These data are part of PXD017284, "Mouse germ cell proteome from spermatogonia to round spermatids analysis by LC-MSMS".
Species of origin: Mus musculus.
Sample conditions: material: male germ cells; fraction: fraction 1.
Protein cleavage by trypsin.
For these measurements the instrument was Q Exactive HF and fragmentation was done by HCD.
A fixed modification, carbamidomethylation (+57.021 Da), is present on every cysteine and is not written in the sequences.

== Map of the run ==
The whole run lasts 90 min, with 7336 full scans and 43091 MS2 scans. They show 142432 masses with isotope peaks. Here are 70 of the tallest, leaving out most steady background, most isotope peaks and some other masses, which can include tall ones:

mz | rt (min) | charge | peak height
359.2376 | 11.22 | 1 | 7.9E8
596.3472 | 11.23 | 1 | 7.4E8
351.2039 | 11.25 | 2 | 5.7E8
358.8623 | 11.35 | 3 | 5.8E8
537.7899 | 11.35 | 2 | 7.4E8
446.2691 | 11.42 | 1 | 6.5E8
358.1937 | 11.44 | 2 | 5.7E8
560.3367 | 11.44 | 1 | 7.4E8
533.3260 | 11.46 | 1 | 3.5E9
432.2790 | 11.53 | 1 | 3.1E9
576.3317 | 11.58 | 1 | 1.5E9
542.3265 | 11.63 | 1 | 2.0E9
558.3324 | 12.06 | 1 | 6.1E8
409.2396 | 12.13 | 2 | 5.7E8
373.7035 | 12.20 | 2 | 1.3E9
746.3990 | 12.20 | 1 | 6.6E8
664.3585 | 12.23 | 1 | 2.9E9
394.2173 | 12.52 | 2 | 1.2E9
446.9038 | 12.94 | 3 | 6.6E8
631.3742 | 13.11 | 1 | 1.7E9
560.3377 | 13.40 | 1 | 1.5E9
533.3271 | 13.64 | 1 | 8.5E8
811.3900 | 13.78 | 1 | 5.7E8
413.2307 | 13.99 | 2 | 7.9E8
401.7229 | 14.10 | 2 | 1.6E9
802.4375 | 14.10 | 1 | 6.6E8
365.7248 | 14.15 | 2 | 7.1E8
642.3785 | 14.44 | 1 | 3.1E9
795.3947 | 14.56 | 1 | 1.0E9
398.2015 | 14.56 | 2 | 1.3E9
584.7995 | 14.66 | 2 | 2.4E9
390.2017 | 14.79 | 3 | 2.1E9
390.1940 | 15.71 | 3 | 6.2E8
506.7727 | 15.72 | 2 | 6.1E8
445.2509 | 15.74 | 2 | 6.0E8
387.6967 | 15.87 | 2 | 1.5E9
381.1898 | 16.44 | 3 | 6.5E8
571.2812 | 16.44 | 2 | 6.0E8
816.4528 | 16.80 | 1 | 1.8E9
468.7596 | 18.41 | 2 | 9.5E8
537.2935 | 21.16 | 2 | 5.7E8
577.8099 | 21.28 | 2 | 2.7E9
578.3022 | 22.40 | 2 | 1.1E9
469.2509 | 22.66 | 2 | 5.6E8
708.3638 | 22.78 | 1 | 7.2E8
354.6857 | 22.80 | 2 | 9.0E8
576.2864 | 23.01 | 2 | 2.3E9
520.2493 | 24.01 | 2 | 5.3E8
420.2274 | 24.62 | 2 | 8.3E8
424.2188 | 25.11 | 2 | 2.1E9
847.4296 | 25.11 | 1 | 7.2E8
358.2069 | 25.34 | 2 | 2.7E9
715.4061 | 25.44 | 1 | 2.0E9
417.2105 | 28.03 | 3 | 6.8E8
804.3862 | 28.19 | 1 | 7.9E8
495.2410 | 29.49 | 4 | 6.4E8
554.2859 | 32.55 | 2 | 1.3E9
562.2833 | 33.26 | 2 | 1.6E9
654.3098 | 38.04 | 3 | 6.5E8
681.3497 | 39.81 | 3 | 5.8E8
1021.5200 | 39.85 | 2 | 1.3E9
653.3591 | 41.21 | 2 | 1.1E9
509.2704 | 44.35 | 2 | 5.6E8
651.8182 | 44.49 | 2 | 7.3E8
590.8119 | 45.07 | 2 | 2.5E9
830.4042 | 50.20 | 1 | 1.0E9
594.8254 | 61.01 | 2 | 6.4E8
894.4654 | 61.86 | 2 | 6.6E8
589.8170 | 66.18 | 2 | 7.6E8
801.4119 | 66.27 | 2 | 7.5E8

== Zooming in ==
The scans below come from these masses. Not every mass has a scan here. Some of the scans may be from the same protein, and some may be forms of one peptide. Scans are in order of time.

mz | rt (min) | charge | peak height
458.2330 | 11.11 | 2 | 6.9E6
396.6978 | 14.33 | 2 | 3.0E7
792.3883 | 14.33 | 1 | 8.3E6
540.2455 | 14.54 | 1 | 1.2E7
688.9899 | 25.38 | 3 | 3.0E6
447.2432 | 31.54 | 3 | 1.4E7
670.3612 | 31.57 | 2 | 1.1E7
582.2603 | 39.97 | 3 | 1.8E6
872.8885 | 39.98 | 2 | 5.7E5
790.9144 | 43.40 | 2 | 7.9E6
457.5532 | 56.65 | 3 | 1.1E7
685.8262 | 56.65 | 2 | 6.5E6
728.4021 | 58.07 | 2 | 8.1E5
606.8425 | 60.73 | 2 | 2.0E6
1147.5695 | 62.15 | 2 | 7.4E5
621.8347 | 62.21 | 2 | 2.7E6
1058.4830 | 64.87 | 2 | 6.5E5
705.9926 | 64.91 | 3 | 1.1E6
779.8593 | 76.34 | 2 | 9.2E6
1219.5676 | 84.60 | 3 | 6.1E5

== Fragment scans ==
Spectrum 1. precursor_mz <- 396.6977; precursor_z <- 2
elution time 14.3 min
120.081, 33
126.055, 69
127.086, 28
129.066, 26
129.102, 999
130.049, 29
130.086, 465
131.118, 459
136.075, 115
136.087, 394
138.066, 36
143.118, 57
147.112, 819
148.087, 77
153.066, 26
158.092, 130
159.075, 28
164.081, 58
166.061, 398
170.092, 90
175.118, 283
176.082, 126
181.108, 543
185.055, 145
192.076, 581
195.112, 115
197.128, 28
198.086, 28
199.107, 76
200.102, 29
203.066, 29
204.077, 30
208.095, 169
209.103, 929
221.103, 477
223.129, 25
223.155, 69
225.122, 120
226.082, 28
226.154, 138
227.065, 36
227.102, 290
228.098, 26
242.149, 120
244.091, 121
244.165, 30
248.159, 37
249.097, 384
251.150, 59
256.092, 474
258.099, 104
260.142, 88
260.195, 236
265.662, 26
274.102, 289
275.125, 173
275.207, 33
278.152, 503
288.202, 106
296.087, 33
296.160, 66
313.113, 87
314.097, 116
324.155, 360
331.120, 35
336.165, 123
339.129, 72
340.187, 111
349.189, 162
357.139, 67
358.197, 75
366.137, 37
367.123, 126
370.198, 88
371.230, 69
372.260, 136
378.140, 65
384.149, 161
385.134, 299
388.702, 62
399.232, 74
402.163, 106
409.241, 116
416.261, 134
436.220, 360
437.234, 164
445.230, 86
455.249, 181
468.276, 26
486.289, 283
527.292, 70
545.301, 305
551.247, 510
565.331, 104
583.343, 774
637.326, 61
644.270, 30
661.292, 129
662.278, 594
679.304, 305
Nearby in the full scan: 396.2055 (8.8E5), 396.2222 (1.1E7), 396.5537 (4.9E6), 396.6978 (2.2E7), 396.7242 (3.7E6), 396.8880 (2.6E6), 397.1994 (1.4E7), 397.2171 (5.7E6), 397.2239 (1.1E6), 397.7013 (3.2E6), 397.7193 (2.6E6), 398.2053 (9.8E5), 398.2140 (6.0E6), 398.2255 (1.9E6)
Identified fragments:
m/z 129.102: y1-H2O
m/z 130.086: y1-NH3
m/z 147.112: y1
m/z 225.122: b2-NH3
m/z 242.149: b2
m/z 256.092: internal-DSA-H2O
m/z 260.142: y2-H2O
m/z 274.102: internal-DSA
m/z 278.152: y2
m/z 349.189: y3
m/z 402.163: internal-QDSA
m/z 436.220: y4
m/z 551.247: y5
m/z 661.292: y6-H2O
m/z 662.278: y6-NH3
m/z 679.304: y6
Candidate sequences:
1. LQDSAMK, 99%
From: Cullin-5 (Cul5, Q9D5V5)

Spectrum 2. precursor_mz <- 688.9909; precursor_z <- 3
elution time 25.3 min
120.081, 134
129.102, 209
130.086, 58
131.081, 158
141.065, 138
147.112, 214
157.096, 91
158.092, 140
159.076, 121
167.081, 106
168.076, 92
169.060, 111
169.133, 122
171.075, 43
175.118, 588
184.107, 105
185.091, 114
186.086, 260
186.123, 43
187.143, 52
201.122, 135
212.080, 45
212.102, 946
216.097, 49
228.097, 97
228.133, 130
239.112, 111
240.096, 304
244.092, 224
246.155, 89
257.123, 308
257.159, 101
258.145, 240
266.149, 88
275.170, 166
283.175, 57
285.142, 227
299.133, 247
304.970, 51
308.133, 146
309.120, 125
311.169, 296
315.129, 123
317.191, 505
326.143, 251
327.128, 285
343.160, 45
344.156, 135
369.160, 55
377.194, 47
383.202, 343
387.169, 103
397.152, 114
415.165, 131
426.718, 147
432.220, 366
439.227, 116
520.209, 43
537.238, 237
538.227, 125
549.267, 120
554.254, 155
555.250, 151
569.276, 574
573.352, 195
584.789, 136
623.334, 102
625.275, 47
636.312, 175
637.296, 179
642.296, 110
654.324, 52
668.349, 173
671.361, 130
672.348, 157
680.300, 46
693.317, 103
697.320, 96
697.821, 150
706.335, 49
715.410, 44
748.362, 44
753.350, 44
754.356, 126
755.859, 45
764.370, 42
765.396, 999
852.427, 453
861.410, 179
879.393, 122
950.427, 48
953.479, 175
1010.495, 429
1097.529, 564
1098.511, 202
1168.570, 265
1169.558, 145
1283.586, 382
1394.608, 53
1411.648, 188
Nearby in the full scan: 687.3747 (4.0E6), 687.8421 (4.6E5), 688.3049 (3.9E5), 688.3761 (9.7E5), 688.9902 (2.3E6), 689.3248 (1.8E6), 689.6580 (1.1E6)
Identified fragments:
m/z 131.081: internal-AS-CO
m/z 141.065: internal-AS-H2O
m/z 157.096: internal-SP-CO
m/z 158.092: a2
m/z 159.076: internal-AS
m/z 167.081: internal-SP-H2O
m/z 168.076: b2-H2O
m/z 169.060: b2-NH3
m/z 175.118: y1
m/z 184.107: internal-PN-CO
m/z 185.091: internal-SP
m/z 186.086: b2
m/z 212.102: internal-PN
m/z 216.097: internal-GAS
m/z 228.133: internal-VQ
m/z 239.112: b3-H2O
m/z 240.096: b3-NH3
m/z 244.092: internal-QD
m/z 246.155: y2
m/z 257.123: b3
m/z 285.142: y5^2+
m/z 299.133: internal-SPN
m/z 311.169: internal-PNV
m/z 315.129: internal-QDA
m/z 317.191: y3
m/z 326.143: b4-H2O
m/z 327.128: b4-NH3
m/z 343.160: internal-VQD
m/z 344.156: b4
m/z 383.202: y7^2+
m/z 426.718: y8^2+
m/z 432.220: y4
m/z 439.227: internal-PNVQ
m/z 537.238: b6-H2O
m/z 538.227: b6-NH3
m/z 549.267: y11^2+
m/z 554.254: internal-PNVQD
m/z 555.250: b6
m/z 569.276: y5
m/z 584.789: y12^2+
m/z 636.312: b7-H2O
m/z 637.296: b7-NH3
m/z 642.296: y13^2+
m/z 654.324: b7
m/z 668.349: y6
m/z 697.320: y14-H2O^2+
m/z 697.821: y14-NH3^2+
m/z 706.335: y14^2+
m/z 755.859: y15^2+
m/z 764.370: b8-H2O
m/z 765.396: y7
m/z 852.427: y8
m/z 861.410: y17^2+
m/z 879.393: b9-H2O
m/z 950.427: b10-H2O
m/z 953.479: y9
m/z 1010.495: y10
m/z 1097.529: y11
m/z 1168.570: y12
m/z 1283.586: y13
m/z 1411.648: y14
Candidate sequences:
1. QGASPNVQDASGTSPVHDAAR, 99%
From: Cyclin-dependent kinase 4 inhibitor D (Cdkn2d, Q60773)

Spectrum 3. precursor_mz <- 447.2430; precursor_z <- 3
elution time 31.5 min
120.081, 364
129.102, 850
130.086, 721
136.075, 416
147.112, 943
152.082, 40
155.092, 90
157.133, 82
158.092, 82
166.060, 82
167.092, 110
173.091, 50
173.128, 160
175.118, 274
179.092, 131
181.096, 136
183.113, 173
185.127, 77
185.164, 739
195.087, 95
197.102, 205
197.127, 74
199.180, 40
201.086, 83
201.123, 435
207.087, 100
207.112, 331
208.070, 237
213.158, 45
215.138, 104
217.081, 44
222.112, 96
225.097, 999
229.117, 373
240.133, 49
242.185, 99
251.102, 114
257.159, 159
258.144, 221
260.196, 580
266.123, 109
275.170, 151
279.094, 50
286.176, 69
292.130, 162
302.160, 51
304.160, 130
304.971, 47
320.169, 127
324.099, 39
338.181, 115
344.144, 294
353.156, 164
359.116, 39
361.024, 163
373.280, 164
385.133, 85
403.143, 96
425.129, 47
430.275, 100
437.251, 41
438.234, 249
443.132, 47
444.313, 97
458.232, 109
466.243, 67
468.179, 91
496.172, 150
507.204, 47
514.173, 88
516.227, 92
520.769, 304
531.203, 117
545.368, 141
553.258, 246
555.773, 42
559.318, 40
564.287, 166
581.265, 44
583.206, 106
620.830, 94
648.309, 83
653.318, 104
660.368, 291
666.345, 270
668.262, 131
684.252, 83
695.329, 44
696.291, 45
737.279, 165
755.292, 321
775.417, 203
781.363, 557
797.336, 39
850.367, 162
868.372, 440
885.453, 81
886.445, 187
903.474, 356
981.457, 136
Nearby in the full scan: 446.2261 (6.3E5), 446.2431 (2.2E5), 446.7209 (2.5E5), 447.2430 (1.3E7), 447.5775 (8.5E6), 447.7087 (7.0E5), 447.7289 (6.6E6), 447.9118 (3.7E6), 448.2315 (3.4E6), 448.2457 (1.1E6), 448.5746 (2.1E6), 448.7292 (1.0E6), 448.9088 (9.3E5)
Identified fragments:
m/z 129.102: y1-H2O
m/z 130.086: y1-NH3
m/z 147.112: y1
m/z 185.164: a2
m/z 213.158: b2
m/z 242.185: y2-H2O
m/z 260.196: y2
m/z 286.176: internal-TAL
m/z 320.169: internal-LSH-H2O
m/z 338.181: internal-LSH
m/z 353.156: internal-SHQ
m/z 359.116: internal-QDD
m/z 373.280: y3
m/z 403.143: internal-DDTA
m/z 437.251: b4
m/z 444.313: y4
m/z 468.179: internal-SHQD
m/z 520.769: y9^2+
m/z 545.368: y5
m/z 555.773: y10-NH3^2+
m/z 564.287: y10^2+
m/z 620.830: y11^2+
m/z 775.417: y7
m/z 886.445: y8-NH3
m/z 903.474: y8
Candidate sequences:
1. VLSHQDDTALLK, 99%
From: Cullin-5 (Cul5, Q9D5V5)

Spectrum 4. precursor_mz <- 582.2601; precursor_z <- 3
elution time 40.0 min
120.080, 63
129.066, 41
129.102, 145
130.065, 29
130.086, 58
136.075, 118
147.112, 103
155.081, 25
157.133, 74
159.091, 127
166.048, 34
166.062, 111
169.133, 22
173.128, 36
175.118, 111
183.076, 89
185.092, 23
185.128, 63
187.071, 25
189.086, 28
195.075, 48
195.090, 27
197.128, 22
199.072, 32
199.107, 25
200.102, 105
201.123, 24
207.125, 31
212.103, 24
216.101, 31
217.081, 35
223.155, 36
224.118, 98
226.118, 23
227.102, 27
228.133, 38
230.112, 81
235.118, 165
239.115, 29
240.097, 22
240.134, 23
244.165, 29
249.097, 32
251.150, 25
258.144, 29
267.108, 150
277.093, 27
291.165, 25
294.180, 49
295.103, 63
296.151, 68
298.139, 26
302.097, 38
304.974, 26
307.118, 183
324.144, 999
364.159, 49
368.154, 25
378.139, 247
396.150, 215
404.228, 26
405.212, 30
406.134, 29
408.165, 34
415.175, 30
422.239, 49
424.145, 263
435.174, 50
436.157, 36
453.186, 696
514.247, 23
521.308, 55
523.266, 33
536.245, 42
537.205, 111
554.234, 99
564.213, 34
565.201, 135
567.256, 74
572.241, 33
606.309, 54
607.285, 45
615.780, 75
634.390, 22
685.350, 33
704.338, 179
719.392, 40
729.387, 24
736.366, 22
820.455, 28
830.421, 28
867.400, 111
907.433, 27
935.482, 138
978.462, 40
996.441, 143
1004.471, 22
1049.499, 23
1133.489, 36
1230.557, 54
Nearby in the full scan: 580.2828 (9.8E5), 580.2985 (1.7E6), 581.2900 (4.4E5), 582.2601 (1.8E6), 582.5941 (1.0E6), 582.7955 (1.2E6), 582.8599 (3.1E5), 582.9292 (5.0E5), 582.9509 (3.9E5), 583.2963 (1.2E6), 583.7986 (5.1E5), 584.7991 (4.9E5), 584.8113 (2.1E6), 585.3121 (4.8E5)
Identified fragments:
m/z 136.075: imm(Y)
m/z 159.091: imm(W)
m/z 175.118: y1
m/z 183.076: b2-NH3
m/z 200.102: b2
m/z 536.245: y4
m/z 567.256: y9^2+
m/z 607.285: y5
m/z 615.780: y10^2+
m/z 704.338: y6
m/z 867.400: y7
m/z 996.441: y8
m/z 1230.557: y10
Candidate sequences:
1. AQWEPHEYPATMER, 99%
From: WD repeat-containing protein 81 (Wdr81, Q5ND34)

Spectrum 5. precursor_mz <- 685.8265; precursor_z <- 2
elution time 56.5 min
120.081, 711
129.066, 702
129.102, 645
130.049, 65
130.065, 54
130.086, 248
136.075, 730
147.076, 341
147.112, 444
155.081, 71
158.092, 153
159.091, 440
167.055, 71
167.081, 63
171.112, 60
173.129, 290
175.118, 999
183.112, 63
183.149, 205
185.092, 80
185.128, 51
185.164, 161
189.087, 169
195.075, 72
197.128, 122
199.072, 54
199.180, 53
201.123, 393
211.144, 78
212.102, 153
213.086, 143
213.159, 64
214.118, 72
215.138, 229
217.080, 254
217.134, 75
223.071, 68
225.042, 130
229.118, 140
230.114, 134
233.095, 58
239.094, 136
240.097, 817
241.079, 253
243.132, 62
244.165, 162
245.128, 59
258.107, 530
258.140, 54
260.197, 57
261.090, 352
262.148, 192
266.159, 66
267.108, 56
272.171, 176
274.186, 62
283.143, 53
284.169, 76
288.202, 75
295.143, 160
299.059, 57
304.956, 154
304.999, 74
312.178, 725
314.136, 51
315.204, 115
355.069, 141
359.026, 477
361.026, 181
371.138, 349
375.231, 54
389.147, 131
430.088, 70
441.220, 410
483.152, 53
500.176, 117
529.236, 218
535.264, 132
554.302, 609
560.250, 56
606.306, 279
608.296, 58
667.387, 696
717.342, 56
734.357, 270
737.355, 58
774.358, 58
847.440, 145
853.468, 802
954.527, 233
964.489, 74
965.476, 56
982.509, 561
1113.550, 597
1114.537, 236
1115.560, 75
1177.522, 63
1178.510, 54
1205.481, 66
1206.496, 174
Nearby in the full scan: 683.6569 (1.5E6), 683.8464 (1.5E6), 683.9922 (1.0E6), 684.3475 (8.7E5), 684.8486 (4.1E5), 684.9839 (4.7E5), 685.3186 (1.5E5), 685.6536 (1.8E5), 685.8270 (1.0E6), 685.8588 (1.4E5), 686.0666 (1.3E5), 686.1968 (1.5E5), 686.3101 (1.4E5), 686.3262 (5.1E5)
Identified fragments:
m/z 158.092: y1-NH3
m/z 159.091: imm(W)
m/z 175.118: y1
m/z 230.114: a2
m/z 240.097: b2-H2O
m/z 241.079: b2-NH3
m/z 258.107: b2
m/z 312.178: y2
m/z 371.138: b3-H2O
m/z 389.147: b3
m/z 441.220: y3
m/z 500.176: b4-H2O
m/z 554.302: y4
m/z 560.250: internal-MEWL
m/z 667.387: y5
m/z 853.468: y6
m/z 964.489: y7-H2O
m/z 965.476: y7-NH3
m/z 982.509: y7
m/z 1113.550: y8
Candidate sequences:
1. EQMEWLIEHR, 99%
From: Cullin-5 (Cul5, Q9D5V5)
Likely interfering peptide: NREEPFSSEEIQACLSR (3+, m/z 684.65): y2 262.148, b4 529.236, y4 535.264, y5 606.306, y6 734.357, y7 847.440

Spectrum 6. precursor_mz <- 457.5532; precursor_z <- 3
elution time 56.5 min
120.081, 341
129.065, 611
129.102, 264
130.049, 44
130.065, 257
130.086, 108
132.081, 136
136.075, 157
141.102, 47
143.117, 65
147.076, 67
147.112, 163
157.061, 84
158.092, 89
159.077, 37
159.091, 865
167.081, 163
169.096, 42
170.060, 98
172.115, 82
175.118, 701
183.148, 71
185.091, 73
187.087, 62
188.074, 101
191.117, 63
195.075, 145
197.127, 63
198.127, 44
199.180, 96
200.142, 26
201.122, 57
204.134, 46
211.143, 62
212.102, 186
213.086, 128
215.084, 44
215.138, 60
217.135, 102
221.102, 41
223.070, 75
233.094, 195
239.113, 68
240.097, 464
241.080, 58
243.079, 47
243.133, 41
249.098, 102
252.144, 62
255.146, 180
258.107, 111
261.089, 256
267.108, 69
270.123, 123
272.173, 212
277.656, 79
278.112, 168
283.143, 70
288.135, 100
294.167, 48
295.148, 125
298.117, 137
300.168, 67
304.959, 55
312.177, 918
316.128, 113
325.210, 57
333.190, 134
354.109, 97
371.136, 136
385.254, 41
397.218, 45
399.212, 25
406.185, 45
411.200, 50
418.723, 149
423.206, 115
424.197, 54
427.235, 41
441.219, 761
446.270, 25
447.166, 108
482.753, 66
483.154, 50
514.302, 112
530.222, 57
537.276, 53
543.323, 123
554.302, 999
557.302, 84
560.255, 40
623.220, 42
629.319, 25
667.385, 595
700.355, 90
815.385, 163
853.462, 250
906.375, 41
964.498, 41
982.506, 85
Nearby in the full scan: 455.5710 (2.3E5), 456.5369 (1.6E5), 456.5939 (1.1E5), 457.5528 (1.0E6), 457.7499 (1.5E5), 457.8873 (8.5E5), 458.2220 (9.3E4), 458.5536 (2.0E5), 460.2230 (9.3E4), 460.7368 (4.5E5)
The same neutral mass as scan 5, at another charge and at about the same time. Recurring here: that scan's b2, y1, y2, y3, y4, y5, y6 and y7.
Identified fragments:
m/z 158.092: y1-NH3
m/z 159.091: imm(W)
m/z 175.118: y1
m/z 215.138: internal-IE-CO
m/z 233.094: internal-ME-CO
m/z 239.113: internal-EH-CO
m/z 240.097: b2-H2O
m/z 241.080: b2-NH3
m/z 243.079: internal-ME-H2O
m/z 243.133: internal-IE
m/z 249.098: internal-EH-H2O
m/z 258.107: b2
m/z 261.089: internal-ME
m/z 267.108: internal-EH
m/z 272.173: internal-WL-CO
m/z 277.656: y4^2+
m/z 288.135: internal-EW-CO
m/z 294.167: y2-H2O
m/z 295.148: y2-NH3
m/z 298.117: internal-EW-H2O
m/z 300.168: internal-WL
m/z 312.177: y2
m/z 316.128: internal-EW
m/z 371.136: b3-H2O
m/z 418.723: y6-NH3^2+
m/z 423.206: y3-H2O
m/z 427.235: y6^2+
m/z 441.219: y3
m/z 447.166: internal-MEW
m/z 482.753: y7-H2O^2+
m/z 537.276: y4-NH3
m/z 554.302: y4
m/z 560.255: internal-MEWL
m/z 667.385: y5
m/z 853.462: y6
m/z 964.498: y7-H2O
m/z 982.506: y7
Candidate sequences:
1. EQMEWLIEHR, 99%
From: Cullin-5 (Cul5, Q9D5V5)

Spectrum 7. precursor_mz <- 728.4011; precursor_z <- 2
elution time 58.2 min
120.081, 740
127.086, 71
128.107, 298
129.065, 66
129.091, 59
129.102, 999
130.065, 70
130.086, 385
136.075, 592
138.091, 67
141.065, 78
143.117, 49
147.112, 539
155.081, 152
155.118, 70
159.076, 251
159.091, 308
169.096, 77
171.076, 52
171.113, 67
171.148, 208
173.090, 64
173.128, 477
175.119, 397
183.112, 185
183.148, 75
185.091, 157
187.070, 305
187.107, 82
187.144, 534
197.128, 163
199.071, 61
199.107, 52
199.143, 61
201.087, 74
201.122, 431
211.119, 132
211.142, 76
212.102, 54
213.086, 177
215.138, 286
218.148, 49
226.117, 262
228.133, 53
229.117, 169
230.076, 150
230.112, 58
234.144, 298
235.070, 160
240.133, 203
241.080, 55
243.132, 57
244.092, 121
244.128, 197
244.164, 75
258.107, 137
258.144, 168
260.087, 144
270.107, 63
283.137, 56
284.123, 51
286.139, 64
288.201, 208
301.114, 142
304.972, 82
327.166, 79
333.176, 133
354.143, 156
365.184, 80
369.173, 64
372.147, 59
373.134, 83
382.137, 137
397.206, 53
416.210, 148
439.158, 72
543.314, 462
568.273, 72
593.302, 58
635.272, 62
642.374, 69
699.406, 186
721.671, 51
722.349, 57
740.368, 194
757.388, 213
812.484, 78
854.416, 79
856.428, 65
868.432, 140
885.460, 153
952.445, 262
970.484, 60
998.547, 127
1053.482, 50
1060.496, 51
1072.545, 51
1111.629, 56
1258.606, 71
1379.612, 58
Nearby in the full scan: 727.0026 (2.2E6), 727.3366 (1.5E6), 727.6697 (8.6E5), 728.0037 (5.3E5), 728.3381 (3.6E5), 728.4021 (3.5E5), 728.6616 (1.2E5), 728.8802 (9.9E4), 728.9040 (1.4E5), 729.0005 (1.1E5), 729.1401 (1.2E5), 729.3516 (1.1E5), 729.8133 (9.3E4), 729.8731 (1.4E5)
Identified fragments:
m/z 129.102: y1-H2O
m/z 130.086: y1-NH3
m/z 147.112: y1
m/z 226.117: b2-H2O
m/z 244.128: b2
m/z 258.144: y2-H2O
m/z 327.166: b3-H2O
m/z 333.176: y3
m/z 543.314: y5
m/z 642.374: y6
m/z 699.406: b6
m/z 740.368: y7-NH3
m/z 868.432: y8-NH3
m/z 885.460: y8
m/z 998.547: y9
m/z 1111.629: y10
Candidate sequences:
1. DKTLLQDVPLGEK, 99%
From: Lysine-specific histone demethylase 1B (Kdm1b, Q8CIG3)

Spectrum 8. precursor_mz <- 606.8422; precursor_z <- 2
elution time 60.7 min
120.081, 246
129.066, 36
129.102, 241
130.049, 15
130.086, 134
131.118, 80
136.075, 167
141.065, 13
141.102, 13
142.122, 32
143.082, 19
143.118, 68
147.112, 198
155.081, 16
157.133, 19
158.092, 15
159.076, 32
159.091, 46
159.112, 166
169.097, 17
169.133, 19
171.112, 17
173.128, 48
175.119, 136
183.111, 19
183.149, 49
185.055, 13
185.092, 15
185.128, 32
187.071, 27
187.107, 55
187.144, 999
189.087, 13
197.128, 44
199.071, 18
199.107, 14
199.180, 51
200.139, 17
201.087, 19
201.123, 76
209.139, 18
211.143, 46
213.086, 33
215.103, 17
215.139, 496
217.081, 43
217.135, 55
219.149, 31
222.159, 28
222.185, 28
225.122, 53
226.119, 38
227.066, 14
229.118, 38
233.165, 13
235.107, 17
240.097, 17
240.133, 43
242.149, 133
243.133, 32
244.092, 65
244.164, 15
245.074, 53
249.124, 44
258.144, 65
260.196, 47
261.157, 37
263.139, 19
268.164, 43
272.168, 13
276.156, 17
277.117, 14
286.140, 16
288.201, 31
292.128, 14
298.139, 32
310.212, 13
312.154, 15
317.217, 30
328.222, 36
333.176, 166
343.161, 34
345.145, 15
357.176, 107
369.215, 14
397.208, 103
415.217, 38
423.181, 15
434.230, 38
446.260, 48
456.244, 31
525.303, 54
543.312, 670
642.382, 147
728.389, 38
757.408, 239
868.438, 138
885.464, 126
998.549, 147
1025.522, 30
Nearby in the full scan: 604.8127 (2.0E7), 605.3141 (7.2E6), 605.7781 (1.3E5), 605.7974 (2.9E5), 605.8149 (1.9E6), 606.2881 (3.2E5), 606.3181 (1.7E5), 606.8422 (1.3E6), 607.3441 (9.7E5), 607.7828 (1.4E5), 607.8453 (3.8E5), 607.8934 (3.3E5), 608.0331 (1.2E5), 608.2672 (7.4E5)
Relative to scan 7, the neutral mass is about 243.12 Da lighter. Shared peaks include scan 7's y1, y3, y5, y6, y8 and y9.
Identified fragments:
m/z 129.102: y1-H2O
m/z 130.086: y1-NH3
m/z 143.118: internal-LG-CO
m/z 147.112: y1
m/z 159.076: internal-GE-CO
m/z 171.112: internal-LG
m/z 183.149: internal-PL-CO
m/z 187.071: internal-GE
m/z 187.107: internal-DV-CO
m/z 187.144: a2
m/z 197.128: b2-H2O
m/z 211.143: internal-PL
m/z 215.103: internal-DV
m/z 215.139: b2
m/z 242.149: internal-LQ
m/z 244.092: internal-QD
m/z 258.144: y2-H2O
m/z 268.164: internal-PLG
m/z 276.156: y2
m/z 310.212: b3-H2O
m/z 312.154: internal-DVP
m/z 328.222: b3
m/z 333.176: y3
m/z 343.161: internal-QDV
m/z 357.176: internal-LQD
m/z 397.208: internal-PLGE
m/z 434.230: y8-H2O^2+
m/z 446.260: y4
m/z 456.244: internal-LQDV
m/z 525.303: y5-H2O
m/z 543.312: y5
m/z 642.382: y6
m/z 757.408: y7
m/z 868.438: y8-NH3
m/z 885.464: y8
m/z 998.549: y9
Candidate sequences:
1. TLLQDVPLGEK, 99%
From: Lysine-specific histone demethylase 1B (Kdm1b, Q8CIG3)

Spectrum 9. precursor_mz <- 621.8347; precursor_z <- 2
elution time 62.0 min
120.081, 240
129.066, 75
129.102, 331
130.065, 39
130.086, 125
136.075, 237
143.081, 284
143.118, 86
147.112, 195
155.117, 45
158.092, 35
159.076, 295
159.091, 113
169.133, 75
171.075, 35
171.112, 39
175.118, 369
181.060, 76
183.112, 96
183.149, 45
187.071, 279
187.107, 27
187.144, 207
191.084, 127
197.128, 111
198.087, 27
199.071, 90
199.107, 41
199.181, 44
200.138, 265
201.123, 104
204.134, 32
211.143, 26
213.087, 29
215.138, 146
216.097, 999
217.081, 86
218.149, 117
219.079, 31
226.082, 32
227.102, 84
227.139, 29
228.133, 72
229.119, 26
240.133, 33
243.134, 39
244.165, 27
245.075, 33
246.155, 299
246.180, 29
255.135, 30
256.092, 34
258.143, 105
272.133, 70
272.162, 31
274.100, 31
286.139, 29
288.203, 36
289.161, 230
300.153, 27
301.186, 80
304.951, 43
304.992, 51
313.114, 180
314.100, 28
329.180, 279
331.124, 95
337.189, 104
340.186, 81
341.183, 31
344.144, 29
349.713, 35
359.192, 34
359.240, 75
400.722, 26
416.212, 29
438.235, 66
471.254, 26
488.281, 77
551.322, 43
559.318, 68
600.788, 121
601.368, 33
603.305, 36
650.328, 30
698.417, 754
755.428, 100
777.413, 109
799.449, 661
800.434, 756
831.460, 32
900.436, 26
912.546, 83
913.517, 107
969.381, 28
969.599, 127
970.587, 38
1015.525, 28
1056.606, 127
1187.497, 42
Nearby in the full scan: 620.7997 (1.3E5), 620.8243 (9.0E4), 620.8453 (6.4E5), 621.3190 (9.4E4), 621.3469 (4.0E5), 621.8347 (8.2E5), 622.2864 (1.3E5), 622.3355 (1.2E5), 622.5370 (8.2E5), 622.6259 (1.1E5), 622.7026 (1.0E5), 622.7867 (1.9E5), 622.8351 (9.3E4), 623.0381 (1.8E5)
Identified fragments:
m/z 158.092: y1-NH3
m/z 159.076: a2
m/z 175.118: y1
m/z 187.071: b2
m/z 198.087: internal-ASG-H2O
m/z 216.097: internal-ASG
m/z 240.133: internal-SGL-H2O
m/z 246.155: y2
m/z 256.092: b3-H2O
m/z 258.143: internal-SGL
m/z 272.162: internal-GLT
m/z 274.100: b3
m/z 313.114: b4-H2O
m/z 329.180: internal-ASGL
m/z 331.124: b4
m/z 340.186: internal-PLE
m/z 349.713: y6^2+
m/z 359.192: internal-SGLT
m/z 359.240: y3
m/z 471.254: y4-NH3
m/z 488.281: y4
m/z 601.368: y5
m/z 698.417: y6
m/z 912.546: y8
m/z 1056.606: y10
Candidate sequences:
1. DASGLTPLELAR, 99%
From: Cyclin-dependent kinase 4 inhibitor D (Cdkn2d, Q60773)

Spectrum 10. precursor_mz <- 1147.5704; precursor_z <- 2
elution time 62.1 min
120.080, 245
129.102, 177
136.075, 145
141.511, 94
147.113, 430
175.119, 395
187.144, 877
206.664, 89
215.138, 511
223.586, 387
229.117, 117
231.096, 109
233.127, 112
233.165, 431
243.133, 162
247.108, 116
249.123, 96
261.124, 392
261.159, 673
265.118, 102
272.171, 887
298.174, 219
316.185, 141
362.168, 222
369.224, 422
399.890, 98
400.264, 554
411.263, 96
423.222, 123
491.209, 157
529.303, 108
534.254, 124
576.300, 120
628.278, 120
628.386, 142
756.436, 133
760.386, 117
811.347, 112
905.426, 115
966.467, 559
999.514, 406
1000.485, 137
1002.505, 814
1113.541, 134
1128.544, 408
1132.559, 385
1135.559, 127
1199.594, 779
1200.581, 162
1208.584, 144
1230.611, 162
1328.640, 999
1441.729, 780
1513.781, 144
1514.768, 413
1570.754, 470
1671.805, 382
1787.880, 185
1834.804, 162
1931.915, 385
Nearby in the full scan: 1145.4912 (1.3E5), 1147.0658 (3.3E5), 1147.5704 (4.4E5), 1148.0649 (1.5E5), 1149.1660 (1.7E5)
Identified fragments:
m/z 120.080: imm(F)
m/z 136.075: imm(Y)
m/z 175.119: y1
m/z 215.138: internal-EI-CO
m/z 229.117: internal-VE
m/z 231.096: internal-TE
m/z 233.127: internal-PY-CO
m/z 233.165: a2
m/z 243.133: internal-EI
m/z 247.108: internal-YT-H2O
m/z 249.123: internal-FT
m/z 261.124: internal-PY
m/z 261.159: b2
m/z 265.118: internal-YT
m/z 272.171: y2
m/z 362.168: internal-TPY
m/z 400.264: y3
m/z 491.209: internal-PYTE
m/z 529.303: y4
m/z 628.386: y5
m/z 756.436: y6
m/z 966.467: y16^2+
m/z 999.514: y8
m/z 1128.544: y9
m/z 1199.594: y10
m/z 1328.640: y11
m/z 1441.729: y12
m/z 1570.754: y13
m/z 1671.805: y14
m/z 1931.915: y16
Candidate sequences:
1. LFTPYTEIEAENEQVEKPR with an M+1 precursor, 99%
From: Rab proteins geranylgeranyltransferase component A 1 (Chm, Q9QXG2)

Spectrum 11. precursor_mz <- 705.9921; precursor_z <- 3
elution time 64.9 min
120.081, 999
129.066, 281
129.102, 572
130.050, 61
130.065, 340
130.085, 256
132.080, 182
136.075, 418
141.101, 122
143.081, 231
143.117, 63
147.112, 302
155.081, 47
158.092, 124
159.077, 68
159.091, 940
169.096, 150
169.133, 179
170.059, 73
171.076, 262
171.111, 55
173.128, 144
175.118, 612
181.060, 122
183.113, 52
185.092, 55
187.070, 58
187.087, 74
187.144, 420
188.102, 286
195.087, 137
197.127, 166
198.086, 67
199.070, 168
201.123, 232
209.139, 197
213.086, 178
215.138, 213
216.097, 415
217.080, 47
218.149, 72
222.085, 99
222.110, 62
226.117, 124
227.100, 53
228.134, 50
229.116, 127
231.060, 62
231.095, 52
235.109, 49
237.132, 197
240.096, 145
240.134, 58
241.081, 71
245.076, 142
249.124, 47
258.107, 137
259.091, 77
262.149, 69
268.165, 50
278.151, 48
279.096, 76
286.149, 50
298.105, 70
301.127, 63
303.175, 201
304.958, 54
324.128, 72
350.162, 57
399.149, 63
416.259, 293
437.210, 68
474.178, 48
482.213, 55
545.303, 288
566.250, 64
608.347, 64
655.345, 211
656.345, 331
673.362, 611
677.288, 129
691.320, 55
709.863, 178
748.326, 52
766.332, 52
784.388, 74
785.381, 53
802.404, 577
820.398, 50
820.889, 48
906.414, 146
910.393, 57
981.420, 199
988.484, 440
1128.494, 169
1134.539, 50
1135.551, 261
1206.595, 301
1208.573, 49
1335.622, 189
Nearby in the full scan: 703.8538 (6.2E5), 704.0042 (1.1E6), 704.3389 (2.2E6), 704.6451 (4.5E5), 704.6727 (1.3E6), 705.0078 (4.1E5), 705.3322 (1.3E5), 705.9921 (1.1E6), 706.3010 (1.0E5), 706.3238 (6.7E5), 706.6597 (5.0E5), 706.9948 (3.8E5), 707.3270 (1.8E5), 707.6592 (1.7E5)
Identified fragments:
m/z 120.081: imm(F)
m/z 143.117: internal-LG-CO
m/z 158.092: y1-NH3
m/z 159.091: imm(W)
m/z 171.111: internal-LG
m/z 175.118: y1
m/z 188.102: a2
m/z 195.087: internal-GH
m/z 198.086: b2-H2O
m/z 199.070: b2-NH3
m/z 213.086: internal-TE-H2O
m/z 216.097: b2
m/z 231.095: internal-TE
m/z 240.096: internal-EQ-H2O
m/z 241.081: internal-EE-H2O
m/z 258.107: internal-EQ
m/z 259.091: internal-EE
m/z 286.149: y2-NH3
m/z 303.175: y2
m/z 324.128: internal-GHE
m/z 416.259: y3
m/z 437.210: internal-ELGH
m/z 474.178: b4
m/z 482.213: b9-H2O^2+
m/z 545.303: y4
m/z 655.345: y5-H2O
m/z 673.362: y5
m/z 784.388: y6-H2O
m/z 785.381: y6-NH3
m/z 802.404: y6
m/z 910.393: b8
m/z 981.420: b9
m/z 988.484: y7
m/z 1128.494: b10
m/z 1135.551: y8
m/z 1206.595: y9
m/z 1335.622: y10
Candidate sequences:
1. NTEELGHEAFWEQELQR, 99%
From: Ras association domain-containing protein 7 (Rassf7, Q9DD19)

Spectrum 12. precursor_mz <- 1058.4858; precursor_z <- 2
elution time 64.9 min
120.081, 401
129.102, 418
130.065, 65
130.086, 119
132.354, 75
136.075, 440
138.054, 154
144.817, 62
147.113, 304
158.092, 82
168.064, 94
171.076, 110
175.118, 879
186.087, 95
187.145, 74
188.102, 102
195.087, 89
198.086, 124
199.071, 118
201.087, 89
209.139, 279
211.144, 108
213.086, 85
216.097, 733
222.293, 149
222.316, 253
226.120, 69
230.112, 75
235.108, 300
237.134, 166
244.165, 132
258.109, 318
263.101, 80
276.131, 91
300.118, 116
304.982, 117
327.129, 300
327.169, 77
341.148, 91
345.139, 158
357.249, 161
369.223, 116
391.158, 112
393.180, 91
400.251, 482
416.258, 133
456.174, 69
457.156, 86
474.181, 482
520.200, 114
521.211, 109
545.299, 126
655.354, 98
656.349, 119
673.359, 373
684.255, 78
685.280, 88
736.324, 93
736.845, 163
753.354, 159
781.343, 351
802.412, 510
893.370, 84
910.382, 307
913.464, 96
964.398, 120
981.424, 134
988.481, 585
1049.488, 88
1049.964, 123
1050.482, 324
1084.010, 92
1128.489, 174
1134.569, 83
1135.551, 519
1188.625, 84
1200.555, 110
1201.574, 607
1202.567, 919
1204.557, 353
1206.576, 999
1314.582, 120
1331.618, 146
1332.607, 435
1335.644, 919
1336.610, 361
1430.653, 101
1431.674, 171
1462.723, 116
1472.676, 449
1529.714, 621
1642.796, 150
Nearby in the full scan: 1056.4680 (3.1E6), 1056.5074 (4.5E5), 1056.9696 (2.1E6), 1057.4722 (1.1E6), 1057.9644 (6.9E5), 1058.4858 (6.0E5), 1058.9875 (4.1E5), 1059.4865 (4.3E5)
Same neutral mass as scan 11, in a different charge state and at about the same time. Shared peaks include scan 11's y3, y4, y5, y6, y7, y8, y9 and y10.
Identified fragments:
m/z 120.081: imm(F)
m/z 158.092: y1-NH3
m/z 175.118: y1
m/z 188.102: a2
m/z 195.087: internal-GH
m/z 198.086: b2-H2O
m/z 199.071: b2-NH3
m/z 201.087: internal-EA
m/z 216.097: b2
m/z 230.112: internal-EQ-CO
m/z 258.109: internal-EQ
m/z 327.129: b3-H2O
m/z 345.139: b3
m/z 416.258: y3
m/z 456.174: b4-H2O
m/z 457.156: b4-NH3
m/z 474.181: b4
m/z 545.299: y4
m/z 655.354: y5-H2O
m/z 673.359: y5
m/z 736.845: y11^2+
m/z 753.354: a7
m/z 781.343: b7
m/z 802.412: y6
m/z 893.370: b8-NH3
m/z 910.382: b8
m/z 964.398: b9-NH3
m/z 981.424: b9
m/z 988.481: y7
m/z 1049.488: prec-H2O^2+
m/z 1049.964: prec-NH3^2+
m/z 1128.489: b10
m/z 1135.551: y8
m/z 1206.576: y9
m/z 1314.582: b11
m/z 1335.644: y10
m/z 1472.676: y11
m/z 1529.714: y12
m/z 1642.796: y13
Candidate sequences:
1. NTEELGHEAFWEQELQR, 99%
From: Ras association domain-containing protein 7 (Rassf7, Q9DD19)

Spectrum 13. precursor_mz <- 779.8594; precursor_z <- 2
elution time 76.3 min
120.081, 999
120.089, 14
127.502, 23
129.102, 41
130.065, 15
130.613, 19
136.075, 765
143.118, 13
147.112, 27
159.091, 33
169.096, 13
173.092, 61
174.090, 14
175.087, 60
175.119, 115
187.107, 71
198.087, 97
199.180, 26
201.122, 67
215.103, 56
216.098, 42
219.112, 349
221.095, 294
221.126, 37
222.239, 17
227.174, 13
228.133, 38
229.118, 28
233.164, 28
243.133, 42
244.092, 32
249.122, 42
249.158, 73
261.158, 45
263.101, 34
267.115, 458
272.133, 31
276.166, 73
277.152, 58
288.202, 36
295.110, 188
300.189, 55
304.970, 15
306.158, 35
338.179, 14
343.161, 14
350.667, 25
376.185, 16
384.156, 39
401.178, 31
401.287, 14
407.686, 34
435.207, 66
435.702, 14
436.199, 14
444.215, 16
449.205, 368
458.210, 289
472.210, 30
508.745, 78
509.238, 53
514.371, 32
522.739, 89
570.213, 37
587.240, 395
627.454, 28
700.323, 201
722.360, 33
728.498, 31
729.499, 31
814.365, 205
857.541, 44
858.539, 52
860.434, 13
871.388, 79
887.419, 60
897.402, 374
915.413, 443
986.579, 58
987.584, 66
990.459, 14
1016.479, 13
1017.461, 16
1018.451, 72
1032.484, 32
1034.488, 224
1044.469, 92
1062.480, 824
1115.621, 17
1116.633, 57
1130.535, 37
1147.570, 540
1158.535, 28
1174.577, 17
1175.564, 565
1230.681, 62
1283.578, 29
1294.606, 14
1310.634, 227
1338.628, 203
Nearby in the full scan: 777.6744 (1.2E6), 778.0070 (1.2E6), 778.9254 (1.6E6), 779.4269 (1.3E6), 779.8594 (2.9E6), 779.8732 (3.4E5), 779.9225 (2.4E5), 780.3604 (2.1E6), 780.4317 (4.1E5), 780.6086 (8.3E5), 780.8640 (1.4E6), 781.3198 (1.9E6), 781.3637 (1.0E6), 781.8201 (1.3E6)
Identified fragments:
m/z 120.081: imm(F)
m/z 136.075: imm(Y)
m/z 198.087: internal-NT-H2O
m/z 201.122: internal-DI-CO
m/z 216.098: internal-NT
m/z 221.095: y2
m/z 221.126: internal-TF-CO
m/z 228.133: internal-IN
m/z 229.118: internal-DI
m/z 233.164: internal-FI-CO
m/z 249.122: internal-TF
m/z 249.158: internal-IY-CO
m/z 261.158: internal-FI
m/z 267.115: internal-YM-CO
m/z 272.133: b2
m/z 277.152: internal-IY
m/z 295.110: internal-YM
m/z 343.161: internal-DIN
m/z 350.667: b6^2+
m/z 384.156: y3
m/z 401.178: b3
m/z 407.686: b7^2+
m/z 444.215: a4
m/z 449.205: b8-H2O^2+
m/z 458.210: b8^2+
m/z 472.210: b4
m/z 522.739: b9-H2O^2+
m/z 570.213: b5-NH3
m/z 587.240: b5
m/z 700.323: b6
m/z 814.365: b7
m/z 887.419: a8
m/z 897.402: b8-H2O
m/z 915.413: b8
m/z 1034.488: a9
m/z 1044.469: b9-H2O
m/z 1062.480: b9
m/z 1147.570: a10
m/z 1158.535: y10
m/z 1175.564: b10
m/z 1310.634: a11
m/z 1338.628: b11
Candidate sequences:
1. RDEADINTFIYMA, 99%
From: Cullin-5 (Cul5, Q9D5V5)

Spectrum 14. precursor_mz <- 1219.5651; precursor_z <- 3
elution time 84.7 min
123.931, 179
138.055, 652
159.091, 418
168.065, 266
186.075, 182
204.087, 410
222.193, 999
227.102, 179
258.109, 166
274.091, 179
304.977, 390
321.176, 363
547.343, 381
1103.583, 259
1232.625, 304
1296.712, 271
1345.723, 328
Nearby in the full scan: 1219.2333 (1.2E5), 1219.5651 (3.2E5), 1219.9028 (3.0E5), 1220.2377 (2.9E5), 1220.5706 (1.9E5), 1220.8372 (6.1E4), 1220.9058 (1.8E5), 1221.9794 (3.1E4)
Identified fragments:
m/z 159.091: imm(W)
m/z 321.176: y3
m/z 547.343: y5
m/z 1103.583: y10
m/z 1232.625: y11
m/z 1345.723: y12
Candidate sequences:
1. EYQENSDVVTENSMWQEQILENEEAILLSSK with an M+1 precursor, 55%
From: Rab proteins geranylgeranyltransferase component A 1 (Chm, Q9QXG2), if the peptide is right

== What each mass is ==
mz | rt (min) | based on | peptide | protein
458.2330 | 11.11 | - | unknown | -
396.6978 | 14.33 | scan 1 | LQDSAMK | Cul5
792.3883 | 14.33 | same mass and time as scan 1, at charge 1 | LQDSAMK | Cul5
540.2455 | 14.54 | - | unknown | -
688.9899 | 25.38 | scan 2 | QGASPNVQDASGTSPVHDAAR | Cdkn2d
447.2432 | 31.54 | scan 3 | VLSHQDDTALLK | Cul5
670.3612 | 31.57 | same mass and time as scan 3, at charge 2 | VLSHQDDTALLK | Cul5
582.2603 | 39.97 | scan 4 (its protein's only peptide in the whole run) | AQWEPHEYPATMER | Wdr81 (rests on one peptide)
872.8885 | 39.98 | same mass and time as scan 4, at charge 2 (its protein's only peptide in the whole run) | AQWEPHEYPATMER | Wdr81 (rests on one peptide)
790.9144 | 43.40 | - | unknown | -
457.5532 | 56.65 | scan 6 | EQMEWLIEHR | Cul5
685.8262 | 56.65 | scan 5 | EQMEWLIEHR | Cul5
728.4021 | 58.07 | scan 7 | DKTLLQDVPLGEK | Kdm1b
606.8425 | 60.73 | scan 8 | TLLQDVPLGEK | Kdm1b
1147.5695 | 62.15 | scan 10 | LFTPYTEIEAENEQVEKPR with an M+1 precursor | Chm
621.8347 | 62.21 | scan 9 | DASGLTPLELAR | Cdkn2d
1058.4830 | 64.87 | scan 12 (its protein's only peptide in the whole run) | NTEELGHEAFWEQELQR | Rassf7 (rests on one peptide)
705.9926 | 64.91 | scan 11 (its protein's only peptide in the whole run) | NTEELGHEAFWEQELQR | Rassf7 (rests on one peptide)
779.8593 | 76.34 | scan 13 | RDEADINTFIYMA | Cul5
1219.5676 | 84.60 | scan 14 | EYQENSDVVTENSMWQEQILENEEAILLSSK with an M+1 precursor (uncertain) | Chm, if the peptide is right

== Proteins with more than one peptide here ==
- Scans 1, 3, 5, 6 and 13: 4 peptides of Cullin-5 (Cul5, Q9D5V5). These scans cover residues 80-91, 155-161, 755-764 and 768-780 of its 780 residues.
- Scans 2 and 9: 2 peptides of Cyclin-dependent kinase 4 inhibitor D (Cdkn2d, Q60773). These scans cover residues 63-83 and 136-147 of its 166 residues.
- Scans 7 and 8: 2 peptides of Lysine-specific histone demethylase 1B (Kdm1b, Q8CIG3). These scans cover residues 506-518 of its 826 residues.